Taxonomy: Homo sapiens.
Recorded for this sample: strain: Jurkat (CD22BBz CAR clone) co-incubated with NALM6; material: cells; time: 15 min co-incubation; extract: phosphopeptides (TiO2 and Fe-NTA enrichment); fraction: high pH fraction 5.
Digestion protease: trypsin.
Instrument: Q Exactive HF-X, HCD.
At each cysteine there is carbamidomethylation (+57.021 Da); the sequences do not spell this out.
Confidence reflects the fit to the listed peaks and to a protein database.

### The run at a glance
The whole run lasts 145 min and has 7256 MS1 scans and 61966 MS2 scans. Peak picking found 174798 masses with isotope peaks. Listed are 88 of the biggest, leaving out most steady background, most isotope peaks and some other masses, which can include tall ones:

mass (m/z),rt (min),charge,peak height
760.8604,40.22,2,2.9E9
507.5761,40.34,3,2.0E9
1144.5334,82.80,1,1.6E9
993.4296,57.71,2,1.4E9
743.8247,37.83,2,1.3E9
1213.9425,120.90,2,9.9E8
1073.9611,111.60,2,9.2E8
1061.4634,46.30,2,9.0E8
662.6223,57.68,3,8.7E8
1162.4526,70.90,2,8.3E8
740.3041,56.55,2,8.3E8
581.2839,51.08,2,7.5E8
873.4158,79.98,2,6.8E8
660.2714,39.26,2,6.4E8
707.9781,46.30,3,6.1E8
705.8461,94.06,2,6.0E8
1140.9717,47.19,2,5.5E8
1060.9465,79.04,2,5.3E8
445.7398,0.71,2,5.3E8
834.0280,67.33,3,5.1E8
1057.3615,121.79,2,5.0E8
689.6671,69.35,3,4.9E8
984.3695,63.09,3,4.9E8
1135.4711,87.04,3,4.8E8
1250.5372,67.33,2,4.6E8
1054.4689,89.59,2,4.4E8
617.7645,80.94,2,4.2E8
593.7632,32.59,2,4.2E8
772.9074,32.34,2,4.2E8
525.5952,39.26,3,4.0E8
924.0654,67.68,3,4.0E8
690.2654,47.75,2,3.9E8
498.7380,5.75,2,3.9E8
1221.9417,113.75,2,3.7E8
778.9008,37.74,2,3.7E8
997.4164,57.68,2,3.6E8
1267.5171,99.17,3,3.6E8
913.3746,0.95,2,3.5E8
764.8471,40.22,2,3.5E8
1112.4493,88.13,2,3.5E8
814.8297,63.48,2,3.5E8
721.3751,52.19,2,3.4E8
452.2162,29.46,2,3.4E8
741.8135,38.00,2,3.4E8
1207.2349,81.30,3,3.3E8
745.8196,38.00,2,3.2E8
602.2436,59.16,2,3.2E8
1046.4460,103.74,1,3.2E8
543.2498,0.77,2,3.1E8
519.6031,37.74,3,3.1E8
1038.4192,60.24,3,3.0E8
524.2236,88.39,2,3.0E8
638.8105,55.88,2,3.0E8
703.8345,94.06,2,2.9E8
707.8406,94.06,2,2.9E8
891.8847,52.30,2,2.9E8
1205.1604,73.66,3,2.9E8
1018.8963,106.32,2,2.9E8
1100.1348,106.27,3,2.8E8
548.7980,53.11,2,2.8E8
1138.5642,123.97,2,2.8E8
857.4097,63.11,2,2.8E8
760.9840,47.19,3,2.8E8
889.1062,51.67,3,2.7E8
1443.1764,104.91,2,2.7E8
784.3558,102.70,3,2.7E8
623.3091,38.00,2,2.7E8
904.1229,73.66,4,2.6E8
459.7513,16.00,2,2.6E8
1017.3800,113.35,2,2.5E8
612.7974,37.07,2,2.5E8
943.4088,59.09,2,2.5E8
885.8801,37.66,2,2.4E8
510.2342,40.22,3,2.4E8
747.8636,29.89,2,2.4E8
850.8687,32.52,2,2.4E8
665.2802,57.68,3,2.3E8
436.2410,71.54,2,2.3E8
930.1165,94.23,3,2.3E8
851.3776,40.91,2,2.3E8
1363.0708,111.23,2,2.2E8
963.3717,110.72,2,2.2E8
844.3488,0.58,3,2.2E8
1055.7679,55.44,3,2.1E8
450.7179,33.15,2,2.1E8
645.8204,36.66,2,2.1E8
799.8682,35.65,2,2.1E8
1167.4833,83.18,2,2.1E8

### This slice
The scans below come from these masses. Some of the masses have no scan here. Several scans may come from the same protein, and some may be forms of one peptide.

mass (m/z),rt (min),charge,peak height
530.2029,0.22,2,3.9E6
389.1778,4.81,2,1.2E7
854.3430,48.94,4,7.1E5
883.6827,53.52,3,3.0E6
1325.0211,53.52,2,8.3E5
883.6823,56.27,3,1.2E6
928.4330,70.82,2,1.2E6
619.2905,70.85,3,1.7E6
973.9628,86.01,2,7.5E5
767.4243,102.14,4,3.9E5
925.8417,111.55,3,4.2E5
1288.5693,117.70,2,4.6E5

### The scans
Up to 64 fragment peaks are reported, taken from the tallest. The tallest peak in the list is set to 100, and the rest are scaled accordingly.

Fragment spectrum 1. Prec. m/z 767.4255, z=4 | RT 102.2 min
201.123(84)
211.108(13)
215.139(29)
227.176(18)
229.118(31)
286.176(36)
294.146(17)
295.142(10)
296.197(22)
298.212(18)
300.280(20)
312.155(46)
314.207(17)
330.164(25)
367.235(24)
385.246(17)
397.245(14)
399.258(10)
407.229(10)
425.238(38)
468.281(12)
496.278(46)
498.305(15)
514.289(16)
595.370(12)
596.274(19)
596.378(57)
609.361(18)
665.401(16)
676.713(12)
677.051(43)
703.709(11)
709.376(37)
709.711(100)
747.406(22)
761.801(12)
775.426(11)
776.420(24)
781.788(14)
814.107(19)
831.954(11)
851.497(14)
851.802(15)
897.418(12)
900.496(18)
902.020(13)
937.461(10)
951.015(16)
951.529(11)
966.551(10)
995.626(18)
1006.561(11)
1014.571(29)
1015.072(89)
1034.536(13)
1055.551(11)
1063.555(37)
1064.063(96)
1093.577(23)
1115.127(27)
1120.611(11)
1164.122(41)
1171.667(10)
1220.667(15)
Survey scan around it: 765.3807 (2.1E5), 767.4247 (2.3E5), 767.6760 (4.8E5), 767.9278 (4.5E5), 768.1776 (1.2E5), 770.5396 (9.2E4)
Fragment assignments: 596.38 is y5, 1093.58 is y9, 775.43 is y13++, 831.95 is y14++ +L, 900.50 is y15++ +H, 951.02 is y16++ +T, 1064.06 is y18++ +PE, 709.71 is y18+++, 1120.61 is y19++ +L, 747.41 is y19+++, 1164.12 is y20++ +S, 776.42 is y20+++, 1220.67 is y21++ +L, 814.11 is y21+++, 851.80 is y22+++ +L, 229.12 is b2 +EV, 330.16 is b3 +T, 514.29 is b5 +LA, 665.40 is y6-H3PO4, 399.26 is y7-H3PO4++, 995.63 is y9-H3PO4, 498.31 is y9-H3PO4++, 851.50 is y15-H3PO4++, 902.02 is y16-H3PO4++, 966.55 is y17-H3PO4++, 1015.07 is y18-H3PO4++, 1055.55 is y18-NH3++, 1115.13 is y20-H3PO4++, 1171.67 is y21-H3PO4++, 211.11 is b2-H2O, 312.16 is b3-H2O, 425.24 is b4-H2O, 496.28 is b5-H2O, 609.36 is b6-H2O, 201.12 is a2, 215.14 is internal TL, 227.18 is internal LL, 286.18 is internal TLA, 296.20 is internal VTL-H2O, 298.21 is internal LAL, 314.21 is internal VTL, 385.25 is internal VTLA
Candidates:
1) EVTLALLSLPETHLVTQQPTK[+4.0251]S[+79.9663]PGK[+4.0251]ER[+6.0201] (confidence 0.98)
From: Nucleolar pre-ribosomal-associated protein 1 (URB1, O60287)

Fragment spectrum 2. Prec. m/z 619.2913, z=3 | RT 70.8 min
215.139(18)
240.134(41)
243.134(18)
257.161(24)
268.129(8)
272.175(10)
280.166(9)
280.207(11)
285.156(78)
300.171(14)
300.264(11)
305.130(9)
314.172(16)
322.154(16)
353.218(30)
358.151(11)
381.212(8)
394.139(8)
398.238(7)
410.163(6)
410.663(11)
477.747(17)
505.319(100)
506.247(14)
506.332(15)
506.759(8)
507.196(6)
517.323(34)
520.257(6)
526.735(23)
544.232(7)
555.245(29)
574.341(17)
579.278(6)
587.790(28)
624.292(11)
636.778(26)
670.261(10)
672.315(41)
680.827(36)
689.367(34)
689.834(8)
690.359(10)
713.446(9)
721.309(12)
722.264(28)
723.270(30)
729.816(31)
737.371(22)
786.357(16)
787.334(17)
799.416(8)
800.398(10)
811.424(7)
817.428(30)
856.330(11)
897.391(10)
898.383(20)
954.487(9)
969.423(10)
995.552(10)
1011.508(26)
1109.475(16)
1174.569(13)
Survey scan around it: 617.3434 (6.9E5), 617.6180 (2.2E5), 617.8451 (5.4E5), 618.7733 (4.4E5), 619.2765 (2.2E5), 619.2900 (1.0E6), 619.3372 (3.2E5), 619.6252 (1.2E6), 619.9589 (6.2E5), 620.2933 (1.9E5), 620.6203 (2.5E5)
Fragment assignments: 280.21 is y2 +VR[+6.0201], 505.32 is y4 +PQ, 672.32 is y5 +S[+79.9663], 526.74 is y8++ +HQD, 1109.48 is y9 +G, 555.25 is y9++, 636.78 is y10++ +Y, 729.82 is y11++ +W, 786.36 is y12++ +L, 285.16 is b3 +GNL, 398.24 is b4 +L, 574.34 is y5-H3PO4, 689.37 is y6-H3PO4, 817.43 is y7-H3PO4, 897.39 is y7-H2O, 898.38 is y7-NH3, 954.49 is y8-H3PO4, 477.75 is y8-H3PO4++, 1011.51 is y9-H3PO4, 1174.57 is y10-H3PO4, 587.79 is y10-H3PO4++, 680.83 is y11-H3PO4++, 721.31 is y11-NH3++, 737.37 is y12-H3PO4++, 268.13 is b3-NH3, 381.21 is b4-NH3, 257.16 is a3, 272.18 is internal LW-CO, 300.17 is internal LW, 358.15 is internal YGH, 520.26 is internal LWYG, 544.23 is internal WYGH
Candidates:
1) GNLLWYGHQDS[+79.9663]PQVR[+6.0201] (confidence 0.99)
From: HAUS augmin-like complex subunit 5 (HAUS5, O94927)

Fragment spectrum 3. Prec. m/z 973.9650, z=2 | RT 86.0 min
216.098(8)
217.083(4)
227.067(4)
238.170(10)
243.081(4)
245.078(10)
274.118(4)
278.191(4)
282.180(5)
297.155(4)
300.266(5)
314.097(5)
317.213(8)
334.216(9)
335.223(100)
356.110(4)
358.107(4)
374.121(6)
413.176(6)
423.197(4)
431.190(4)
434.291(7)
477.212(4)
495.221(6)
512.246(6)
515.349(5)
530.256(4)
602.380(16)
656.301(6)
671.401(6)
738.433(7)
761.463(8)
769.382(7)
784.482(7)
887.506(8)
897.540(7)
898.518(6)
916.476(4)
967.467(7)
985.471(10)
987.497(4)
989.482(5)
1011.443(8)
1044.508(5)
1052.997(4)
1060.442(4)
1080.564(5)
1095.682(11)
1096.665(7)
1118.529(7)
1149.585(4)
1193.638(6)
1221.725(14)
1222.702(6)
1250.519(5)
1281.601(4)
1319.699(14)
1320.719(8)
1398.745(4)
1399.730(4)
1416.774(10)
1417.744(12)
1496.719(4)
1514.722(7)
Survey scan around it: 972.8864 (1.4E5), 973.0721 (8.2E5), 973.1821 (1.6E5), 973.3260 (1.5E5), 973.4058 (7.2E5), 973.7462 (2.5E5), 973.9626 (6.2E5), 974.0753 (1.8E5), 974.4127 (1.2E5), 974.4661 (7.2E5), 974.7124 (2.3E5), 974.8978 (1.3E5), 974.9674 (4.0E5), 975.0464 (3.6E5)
Fragment assignments: 238.17 is y2 +SK[+4.0251], 335.22 is y3 +P, 434.29 is y4 +V, 602.38 is y6 +PA, 769.38 is y7 +S[+79.9663], 1193.64 is y11, 216.10 is b3 +GGT, 431.19 is b5 +SQ, 530.26 is b6 +V, 317.21 is y3-H2O, 671.40 is y7-H3PO4, 784.48 is y8-H3PO4, 1095.68 is y11-H3PO4, 1319.70 is y13-H3PO4, 413.18 is b5-H2O, 512.25 is b6-H2O, 656.30 is b8-H3PO4, 1080.56 is b12-H3PO4, 1514.72 is b16-H3PO4, 495.22 is internal TLLS[+79.9663]
Candidates:
1) GGTSQVGS[+79.9663]PTLLS[+79.9663]PAVPSK[+4.0251] (confidence 0.99)
From: Structure-specific endonuclease subunit SLX4 (SLX4, Q8IY92)

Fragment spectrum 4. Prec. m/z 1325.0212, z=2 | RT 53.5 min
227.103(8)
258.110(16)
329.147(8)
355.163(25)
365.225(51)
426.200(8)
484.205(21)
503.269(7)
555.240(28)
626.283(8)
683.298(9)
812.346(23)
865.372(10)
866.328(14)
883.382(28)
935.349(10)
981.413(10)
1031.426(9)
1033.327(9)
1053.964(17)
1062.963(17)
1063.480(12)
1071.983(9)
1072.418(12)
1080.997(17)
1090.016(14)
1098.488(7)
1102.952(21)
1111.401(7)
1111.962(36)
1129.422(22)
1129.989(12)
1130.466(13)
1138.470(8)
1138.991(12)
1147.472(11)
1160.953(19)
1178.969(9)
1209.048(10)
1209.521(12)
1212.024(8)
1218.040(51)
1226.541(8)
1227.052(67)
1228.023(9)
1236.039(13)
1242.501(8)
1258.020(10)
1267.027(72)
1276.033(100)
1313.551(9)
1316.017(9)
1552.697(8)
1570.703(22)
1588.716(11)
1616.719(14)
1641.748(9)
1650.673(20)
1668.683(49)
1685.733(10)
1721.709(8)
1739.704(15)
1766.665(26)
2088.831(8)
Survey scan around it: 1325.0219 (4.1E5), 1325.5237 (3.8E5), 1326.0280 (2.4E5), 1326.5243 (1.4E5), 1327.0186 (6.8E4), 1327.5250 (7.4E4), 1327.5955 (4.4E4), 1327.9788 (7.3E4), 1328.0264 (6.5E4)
Fragment assignments: 365.23 is y3 +PSR[+6.0201], 866.33 is y7, 1033.33 is y8 +S[+79.9663], 1766.67 is y15, 1160.95 is y20++, 258.11 is b3 +GAE, 329.15 is b4 +A, 426.20 is b5 +P, 555.24 is b6 +E, 683.30 is b7 +Q, 812.35 is b8 +E, 883.38 is b9 +A, 1616.72 is b16, 935.35 is y8-H3PO4, 1129.42 is y10-H3PO4, 1242.50 is y11-H3PO4, 1313.55 is y12-H3PO4, 1668.68 is y15-H3PO4, 1111.96 is y20-H3PO4++, 1147.47 is y21-H3PO4++, 865.37 is b9-H2O, 1685.73 is b17-H3PO4, 1276.03 is prec-H3PO4++, 1316.02 is prec-H2O++, 227.10 is internal PE, 355.16 is internal PEQ, 484.21 is internal PEQE
Candidates:
1) GAEAPEQEAPEEALGHS[+79.9663]SCSS[+79.9663]PSR[+6.0201] (confidence 0.60)
2) GAEAPEQEAPEEALGHSS[+79.9663]CSS[+79.9663]PSR[+6.0201] (confidence 0.20)
3) GAEAPEQEAPEEALGHSSCS[+79.9663]S[+79.9663]PSR[+6.0201] (confidence 0.15)
From: Structure-specific endonuclease subunit SLX4 (SLX4, Q8IY92)

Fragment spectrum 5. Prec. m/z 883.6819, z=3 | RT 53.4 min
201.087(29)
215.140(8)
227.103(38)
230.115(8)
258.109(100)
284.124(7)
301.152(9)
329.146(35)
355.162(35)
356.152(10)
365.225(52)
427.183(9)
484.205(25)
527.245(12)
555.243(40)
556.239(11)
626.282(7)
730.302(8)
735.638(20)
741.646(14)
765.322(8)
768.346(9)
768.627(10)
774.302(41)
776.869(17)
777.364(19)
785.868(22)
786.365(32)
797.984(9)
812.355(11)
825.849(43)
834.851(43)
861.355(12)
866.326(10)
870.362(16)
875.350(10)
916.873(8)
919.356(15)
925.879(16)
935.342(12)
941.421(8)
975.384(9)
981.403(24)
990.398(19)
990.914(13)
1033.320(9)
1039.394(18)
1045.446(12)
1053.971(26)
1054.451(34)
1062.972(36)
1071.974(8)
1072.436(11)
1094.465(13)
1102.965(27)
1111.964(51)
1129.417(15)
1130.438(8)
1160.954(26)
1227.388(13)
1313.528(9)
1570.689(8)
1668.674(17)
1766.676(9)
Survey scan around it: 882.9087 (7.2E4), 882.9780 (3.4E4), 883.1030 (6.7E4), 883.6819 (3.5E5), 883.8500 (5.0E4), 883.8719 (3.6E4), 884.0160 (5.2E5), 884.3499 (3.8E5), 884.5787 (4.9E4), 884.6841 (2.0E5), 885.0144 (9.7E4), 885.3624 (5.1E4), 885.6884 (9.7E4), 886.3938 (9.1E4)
Fragment assignments: 365.23 is y3 +PSR[+6.0201], 866.33 is y7, 1033.32 is y8 +S[+79.9663], 1227.39 is y10 +GH, 1766.68 is y15, 919.36 is y16++ +A, 1160.95 is y20++, 797.98 is y21+++ +A, 258.11 is b3 +GAE, 329.15 is b4 +A, 555.24 is b6 +PE, 812.36 is b8 +QE, 768.35 is y7-H3PO4, 935.34 is y8-H3PO4, 1129.42 is y10-H3PO4, 1313.53 is y12-H3PO4, 1668.67 is y15-H3PO4, 834.85 is y15-H3PO4++, 870.36 is y16-H3PO4++, 1039.39 is y18-NH3++, 1111.96 is y20-H3PO4++, 230.12 is a3, 301.15 is a4, 527.25 is a6, 201.09 is internal AE, 227.10 is internal PE, 355.16 is internal PEQ, 427.18 is internal EAPE, 484.21 is internal PEQE
Candidates:
1) GAEAPEQEAPEEALGHS[+79.9663]SCSS[+79.9663]PSR[+6.0201] (confidence 0.65)
2) GAEAPEQEAPEEALGHS[+79.9663]SCS[+79.9663]SPSR[+6.0201] (confidence 0.15)
3) GAEAPEQEAPEEALGHS[+79.9663]S[+79.9663]CSSPSR[+6.0201] (confidence 0.05)
From: Structure-specific endonuclease subunit SLX4 (SLX4, Q8IY92)

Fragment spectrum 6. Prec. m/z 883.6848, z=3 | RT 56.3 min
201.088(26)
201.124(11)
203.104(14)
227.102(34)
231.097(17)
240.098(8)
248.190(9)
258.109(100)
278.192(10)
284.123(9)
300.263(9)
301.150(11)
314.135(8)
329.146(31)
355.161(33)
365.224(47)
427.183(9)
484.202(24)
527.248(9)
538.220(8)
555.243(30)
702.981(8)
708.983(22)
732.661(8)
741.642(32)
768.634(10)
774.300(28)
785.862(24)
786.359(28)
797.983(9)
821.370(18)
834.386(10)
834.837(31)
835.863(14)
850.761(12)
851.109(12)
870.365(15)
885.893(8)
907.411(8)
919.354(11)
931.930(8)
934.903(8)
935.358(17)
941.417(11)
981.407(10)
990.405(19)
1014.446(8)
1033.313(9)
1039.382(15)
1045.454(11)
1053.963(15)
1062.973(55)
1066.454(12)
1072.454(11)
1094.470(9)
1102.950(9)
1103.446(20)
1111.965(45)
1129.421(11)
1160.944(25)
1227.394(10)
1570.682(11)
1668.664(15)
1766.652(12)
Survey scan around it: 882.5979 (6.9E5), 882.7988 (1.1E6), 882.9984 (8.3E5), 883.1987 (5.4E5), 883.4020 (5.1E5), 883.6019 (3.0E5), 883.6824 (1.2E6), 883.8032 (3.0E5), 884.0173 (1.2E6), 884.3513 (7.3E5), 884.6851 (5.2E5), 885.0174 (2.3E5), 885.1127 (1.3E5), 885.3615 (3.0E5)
Fragment assignments: 365.22 is y3 +PSR[+6.0201], 1033.31 is y8, 1227.39 is y10 +GH, 1766.65 is y15, 919.35 is y16++ +A, 1160.94 is y20++, 797.98 is y21+++ +A, 258.11 is b3 +GAE, 329.15 is b4 +A, 555.24 is b6 +PE, 1129.42 is y10-H3PO4, 1668.66 is y15-H3PO4, 834.84 is y15-H3PO4++, 870.37 is y16-H3PO4++, 1039.38 is y18-NH3++, 1111.97 is y20-H3PO4++, 240.10 is b3-H2O, 301.15 is a4, 527.25 is a6, 355.16 is internal PEQ, 427.18 is internal EAPE, 484.20 is internal PEQE
Candidates:
1) GAEAPEQEAPEEALGHS[+79.9663]SCSS[+79.9663]PSR[+6.0201] (confidence 0.35)
2) GAEAPEQEAPEEALGHSS[+79.9663]CSS[+79.9663]PSR[+6.0201] (confidence 0.25)
3) GAEAPEQEAPEEALGHSSCS[+79.9663]S[+79.9663]PSR[+6.0201] (confidence 0.10)
4) GAEAPEQEAPEEALGHS[+79.9663]S[+79.9663]CSSPSR[+6.0201] (confidence 0.05)
From: Structure-specific endonuclease subunit SLX4 (SLX4, Q8IY92), if the peptide is right

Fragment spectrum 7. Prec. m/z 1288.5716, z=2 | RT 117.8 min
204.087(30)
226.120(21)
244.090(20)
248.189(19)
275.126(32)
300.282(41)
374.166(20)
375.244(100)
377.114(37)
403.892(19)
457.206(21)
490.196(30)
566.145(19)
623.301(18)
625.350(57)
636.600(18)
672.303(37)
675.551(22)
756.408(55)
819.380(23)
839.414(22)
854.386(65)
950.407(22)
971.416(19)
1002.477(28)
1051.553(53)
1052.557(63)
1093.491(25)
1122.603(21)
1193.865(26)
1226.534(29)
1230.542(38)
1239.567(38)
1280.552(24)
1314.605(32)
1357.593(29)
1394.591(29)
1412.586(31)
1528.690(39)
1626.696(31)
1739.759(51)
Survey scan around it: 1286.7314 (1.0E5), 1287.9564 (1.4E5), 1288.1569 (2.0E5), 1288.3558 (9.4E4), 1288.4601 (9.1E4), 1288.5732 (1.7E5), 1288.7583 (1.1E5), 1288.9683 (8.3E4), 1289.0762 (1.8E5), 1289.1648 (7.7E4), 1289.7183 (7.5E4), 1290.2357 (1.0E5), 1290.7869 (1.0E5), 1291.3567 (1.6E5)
Fragment assignments: 375.24 is y3 +PPR[+6.0201], 854.39 is y7, 1226.53 is y10 +DQE, 1412.59 is y12 +DA, 1626.70 is y14 +DV, 1739.76 is y15 +I, 377.11 is b3 +SCE, 490.20 is b4 +L, 756.41 is y7-H3PO4, 1093.49 is y9-H2O, 1314.61 is y12-H3PO4, 1394.59 is y12-H2O, 1528.69 is y14-H3PO4, 819.38 is b7-H2O, 1239.57 is prec-H3PO4++
Candidates:
1) SCELFSIIDVDADQEPSQS[+79.9663]PPR[+6.0201] (confidence 0.80)
2) SCELFSIIDVDADQEPS[+79.9663]QSPPR[+6.0201] (confidence 0.10)
From: Structure-specific endonuclease subunit SLX4 (SLX4, Q8IY92)

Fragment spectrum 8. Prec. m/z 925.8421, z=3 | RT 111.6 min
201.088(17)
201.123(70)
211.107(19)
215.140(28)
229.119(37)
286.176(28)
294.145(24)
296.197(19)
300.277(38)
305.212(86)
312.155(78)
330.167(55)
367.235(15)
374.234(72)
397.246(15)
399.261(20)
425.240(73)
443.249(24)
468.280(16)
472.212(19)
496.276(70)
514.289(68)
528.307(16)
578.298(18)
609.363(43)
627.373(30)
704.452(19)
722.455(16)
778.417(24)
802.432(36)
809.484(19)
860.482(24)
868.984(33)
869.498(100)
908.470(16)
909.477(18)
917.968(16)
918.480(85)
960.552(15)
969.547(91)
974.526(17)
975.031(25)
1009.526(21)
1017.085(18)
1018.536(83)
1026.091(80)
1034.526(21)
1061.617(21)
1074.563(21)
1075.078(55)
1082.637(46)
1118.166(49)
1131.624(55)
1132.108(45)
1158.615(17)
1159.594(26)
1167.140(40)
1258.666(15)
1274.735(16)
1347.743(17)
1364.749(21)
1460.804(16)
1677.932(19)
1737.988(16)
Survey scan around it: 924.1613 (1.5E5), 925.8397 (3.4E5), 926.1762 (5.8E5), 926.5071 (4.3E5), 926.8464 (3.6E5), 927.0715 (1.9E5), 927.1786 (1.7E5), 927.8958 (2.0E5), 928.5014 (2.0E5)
Compared with scan 1, the neutral mass is about 291.17 Da lighter. The peaks in common include scan 1's b2, b3 and b5. Moved by the same mass, divided by the ion's charge: that scan's y5 to 305.21 (y3 here), y18++ to 918.48 (y16++ here), y19++ to 975.03 (y17++ here), y20++ to 1018.54 (y18++ here), y21++ to 1075.08 (y19++ here).
Fragment assignments: 305.21 is y3 +PGK[+4.0251], 472.21 is y4 +S[+79.9663], 802.43 is y7 +PTK[+4.0251], 1159.59 is y10 +TQQ, 1258.67 is y11 +V, 918.48 is y16++, 975.03 is y17++ +L, 1018.54 is y18++ +S, 1075.08 is y19++ +L, 1131.62 is y20++ +L, 1167.14 is y21++ +A, 229.12 is b2 +EV, 330.17 is b3 +T, 443.25 is b4 +L, 514.29 is b5 +A, 627.37 is b6 +L, 374.23 is y4-H3PO4, 704.45 is y7-H3PO4, 1061.62 is y10-H3PO4, 1737.99 is y16-H3PO4, 869.50 is y16-H3PO4++, 909.48 is y16-H2O++, 969.55 is y18-H3PO4++, 1009.53 is y18-H2O++, 1026.09 is y19-H3PO4++, 1082.64 is y20-H3PO4++, 1158.62 is y21-NH3++, 211.11 is b2-H2O, 312.16 is b3-H2O, 425.24 is b4-H2O, 496.28 is b5-H2O, 609.36 is b6-H2O, 809.48 is b8-H2O, 201.12 is a2, 215.14 is internal TL, 286.18 is internal TLA, 399.26 is internal TLAL, 578.30 is internal PETHL
Candidates:
1) EVTLALLSLPETHLVTQQPTK[+4.0251]S[+79.9663]PGK[+4.0251] (confidence 0.99)
From: Nucleolar pre-ribosomal-associated protein 1 (URB1, O60287)

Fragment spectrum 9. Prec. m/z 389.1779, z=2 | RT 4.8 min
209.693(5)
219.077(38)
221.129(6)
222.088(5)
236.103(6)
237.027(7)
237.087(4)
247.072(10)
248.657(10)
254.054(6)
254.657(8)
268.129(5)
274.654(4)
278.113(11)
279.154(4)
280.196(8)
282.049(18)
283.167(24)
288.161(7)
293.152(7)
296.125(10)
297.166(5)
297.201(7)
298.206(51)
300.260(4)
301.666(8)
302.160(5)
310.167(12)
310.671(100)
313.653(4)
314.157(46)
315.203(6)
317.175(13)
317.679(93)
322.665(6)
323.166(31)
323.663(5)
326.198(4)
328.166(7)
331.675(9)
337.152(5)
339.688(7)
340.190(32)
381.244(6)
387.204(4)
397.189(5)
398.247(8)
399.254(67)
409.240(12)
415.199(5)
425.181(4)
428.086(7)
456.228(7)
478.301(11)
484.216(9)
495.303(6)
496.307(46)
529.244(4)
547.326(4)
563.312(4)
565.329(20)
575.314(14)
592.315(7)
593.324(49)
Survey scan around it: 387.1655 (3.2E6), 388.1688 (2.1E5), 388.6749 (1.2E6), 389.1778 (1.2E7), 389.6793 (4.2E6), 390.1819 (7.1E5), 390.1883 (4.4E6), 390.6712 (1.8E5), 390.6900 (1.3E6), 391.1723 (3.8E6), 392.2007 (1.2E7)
Fragment assignments: 298.21 is y2 +FK[+4.0251], 280.20 is y2-H2O, 268.13 is b3-H3PO4, 529.24 is b6-H3PO4, 340.19 is prec-H3PO4++
Candidates:
1) TS[+79.9663]PGGFK[+4.0251] (confidence 0.55)
2) T[+79.9663]SPGGFK[+4.0251] (confidence 0.10)
From: Serine/threonine-protein phosphatase 4 regulatory subunit 3B (PPP4R3B, Q5MIZ7), if the peptide is right

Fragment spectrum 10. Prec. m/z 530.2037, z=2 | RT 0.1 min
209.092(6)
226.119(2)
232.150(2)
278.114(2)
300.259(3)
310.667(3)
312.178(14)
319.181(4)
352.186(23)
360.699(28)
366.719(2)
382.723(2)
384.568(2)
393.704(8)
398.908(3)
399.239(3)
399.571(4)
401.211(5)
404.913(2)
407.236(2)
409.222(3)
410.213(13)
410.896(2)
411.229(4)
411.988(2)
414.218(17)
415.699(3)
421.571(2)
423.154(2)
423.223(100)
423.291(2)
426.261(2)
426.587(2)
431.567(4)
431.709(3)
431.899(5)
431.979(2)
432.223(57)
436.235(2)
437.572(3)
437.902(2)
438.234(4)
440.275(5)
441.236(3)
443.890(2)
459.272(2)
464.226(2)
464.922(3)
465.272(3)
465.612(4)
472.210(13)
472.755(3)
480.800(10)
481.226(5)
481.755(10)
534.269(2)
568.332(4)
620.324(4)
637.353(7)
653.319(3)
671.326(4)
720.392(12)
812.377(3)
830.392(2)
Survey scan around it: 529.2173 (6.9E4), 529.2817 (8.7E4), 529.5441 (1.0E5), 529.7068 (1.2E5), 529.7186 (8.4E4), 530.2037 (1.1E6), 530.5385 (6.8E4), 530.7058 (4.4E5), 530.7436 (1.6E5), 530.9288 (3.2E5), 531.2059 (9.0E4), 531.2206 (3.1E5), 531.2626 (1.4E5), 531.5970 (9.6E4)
Fragment assignments: 312.18 is y2 +HR, 440.28 is y3 +K, 568.33 is y4 +Q, 637.35 is y5-H3PO4, 319.18 is y5-H3PO4++
Candidates:
1) [+42.0106]-TT[+79.9663]S[+79.9663]QKHR (confidence 0.20)
2) [+42.0106]-T[+79.9663]TS[+79.9663]QKHR (confidence 0.15)
From: Barrier-to-autointegration factor (BANF1, O75531), if the peptide is right

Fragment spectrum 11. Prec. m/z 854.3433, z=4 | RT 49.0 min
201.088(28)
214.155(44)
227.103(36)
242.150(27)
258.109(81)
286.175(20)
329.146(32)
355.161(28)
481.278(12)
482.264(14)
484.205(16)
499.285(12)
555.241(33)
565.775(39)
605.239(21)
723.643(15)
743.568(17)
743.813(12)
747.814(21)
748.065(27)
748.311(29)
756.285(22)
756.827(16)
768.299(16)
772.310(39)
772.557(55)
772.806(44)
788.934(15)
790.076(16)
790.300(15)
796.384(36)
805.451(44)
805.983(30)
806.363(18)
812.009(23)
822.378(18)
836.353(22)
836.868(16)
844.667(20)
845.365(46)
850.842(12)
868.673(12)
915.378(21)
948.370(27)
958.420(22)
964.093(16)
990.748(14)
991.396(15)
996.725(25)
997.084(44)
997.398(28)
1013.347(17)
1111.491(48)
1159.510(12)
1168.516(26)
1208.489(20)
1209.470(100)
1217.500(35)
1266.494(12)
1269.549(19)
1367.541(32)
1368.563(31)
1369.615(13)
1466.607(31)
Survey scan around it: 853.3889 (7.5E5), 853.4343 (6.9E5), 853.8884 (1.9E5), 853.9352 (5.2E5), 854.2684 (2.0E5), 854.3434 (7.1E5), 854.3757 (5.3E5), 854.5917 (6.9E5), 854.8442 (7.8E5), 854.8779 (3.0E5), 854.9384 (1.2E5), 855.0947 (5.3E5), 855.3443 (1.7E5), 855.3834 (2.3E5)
Fragment assignments: 565.78 is y9++, 772.81 is y12++ +CSS[+79.9663], 1266.49 is y21++, 844.67 is y21+++, 258.11 is b3 +GAE, 329.15 is b4 +A, 555.24 is b6 +PE, 1367.54 is y11-NH3, 1217.50 is y21-H3PO4++, 242.15 is internal ALG, 355.16 is internal PEQ, 484.21 is internal PEQE
Candidates:
1) GAEAPEQEAPEEALGHSS[+79.9663]CSS[+79.9663]PSR[+6.0201]DCQAER[+6.0201] (confidence 0.25)
2) GAEAPEQEAPEEALGHS[+79.9663]SCSS[+79.9663]PSR[+6.0201]DCQAER[+6.0201] (confidence 0.20)
3) GAEAPEQEAPEEALGHSS[+79.9663]CS[+79.9663]SPSR[+6.0201]DCQAER[+6.0201] (confidence 0.05)
From: Structure-specific endonuclease subunit SLX4 (SLX4, Q8IY92), if the peptide is right

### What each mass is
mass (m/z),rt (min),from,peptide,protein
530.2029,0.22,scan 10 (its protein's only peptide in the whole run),[+42.0106]-TT[+79.9663]S[+79.9663]QKHR (only a guess),"BANF1, if the peptide is right (rests on one peptide)"
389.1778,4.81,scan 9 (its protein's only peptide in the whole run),TS[+79.9663]PGGFK[+4.0251] (uncertain),"PPP4R3B, if the peptide is right (rests on one peptide)"
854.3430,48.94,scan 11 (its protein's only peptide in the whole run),GAEAPEQEAPEEALGHSS[+79.9663]CSS[+79.9663]PSR[+6.0201]DCQAER[+6.0201] (only a guess),"SLX4, if the peptide is right (rests on one peptide)"
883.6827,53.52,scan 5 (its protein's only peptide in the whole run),GAEAPEQEAPEEALGHS[+79.9663]SCSS[+79.9663]PSR[+6.0201] (site uncertain),SLX4 (rests on one peptide)
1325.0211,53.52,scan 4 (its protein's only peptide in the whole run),GAEAPEQEAPEEALGHS[+79.9663]SCSS[+79.9663]PSR[+6.0201] (site uncertain),SLX4 (rests on one peptide)
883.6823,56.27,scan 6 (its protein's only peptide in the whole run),GAEAPEQEAPEEALGHS[+79.9663]SCSS[+79.9663]PSR[+6.0201] (only a guess),"SLX4, if the peptide is right (rests on one peptide)"
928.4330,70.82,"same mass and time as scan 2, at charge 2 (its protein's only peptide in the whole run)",GNLLWYGHQDS[+79.9663]PQVR[+6.0201],HAUS5 (rests on one peptide)
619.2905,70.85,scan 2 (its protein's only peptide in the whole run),GNLLWYGHQDS[+79.9663]PQVR[+6.0201],HAUS5 (rests on one peptide)
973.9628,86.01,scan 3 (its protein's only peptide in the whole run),GGTSQVGS[+79.9663]PTLLS[+79.9663]PAVPSK[+4.0251],SLX4 (rests on one peptide)
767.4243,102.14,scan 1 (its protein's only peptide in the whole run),EVTLALLSLPETHLVTQQPTK[+4.0251]S[+79.9663]PGK[+4.0251]ER[+6.0201],URB1 (rests on one peptide)
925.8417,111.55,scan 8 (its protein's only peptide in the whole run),EVTLALLSLPETHLVTQQPTK[+4.0251]S[+79.9663]PGK[+4.0251],URB1 (rests on one peptide)
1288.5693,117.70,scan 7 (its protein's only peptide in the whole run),SCELFSIIDVDADQEPSQS[+79.9663]PPR[+6.0201] (site uncertain),SLX4 (rests on one peptide)

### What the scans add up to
- Scans 1 and 8: 2 peptides of Nucleolar pre-ribosomal-associated protein 1 (URB1, O60287). These scans cover residues 1122-1148 of its 2271 residues.
- Scans 3, 4, 5 and 7: 3 peptides of Structure-specific endonuclease subunit SLX4 (SLX4, Q8IY92). These scans cover residues 940-963, 1063-1081 and 1188-1209 of its 1834 residues. Scans 6 and 11 may belong here too.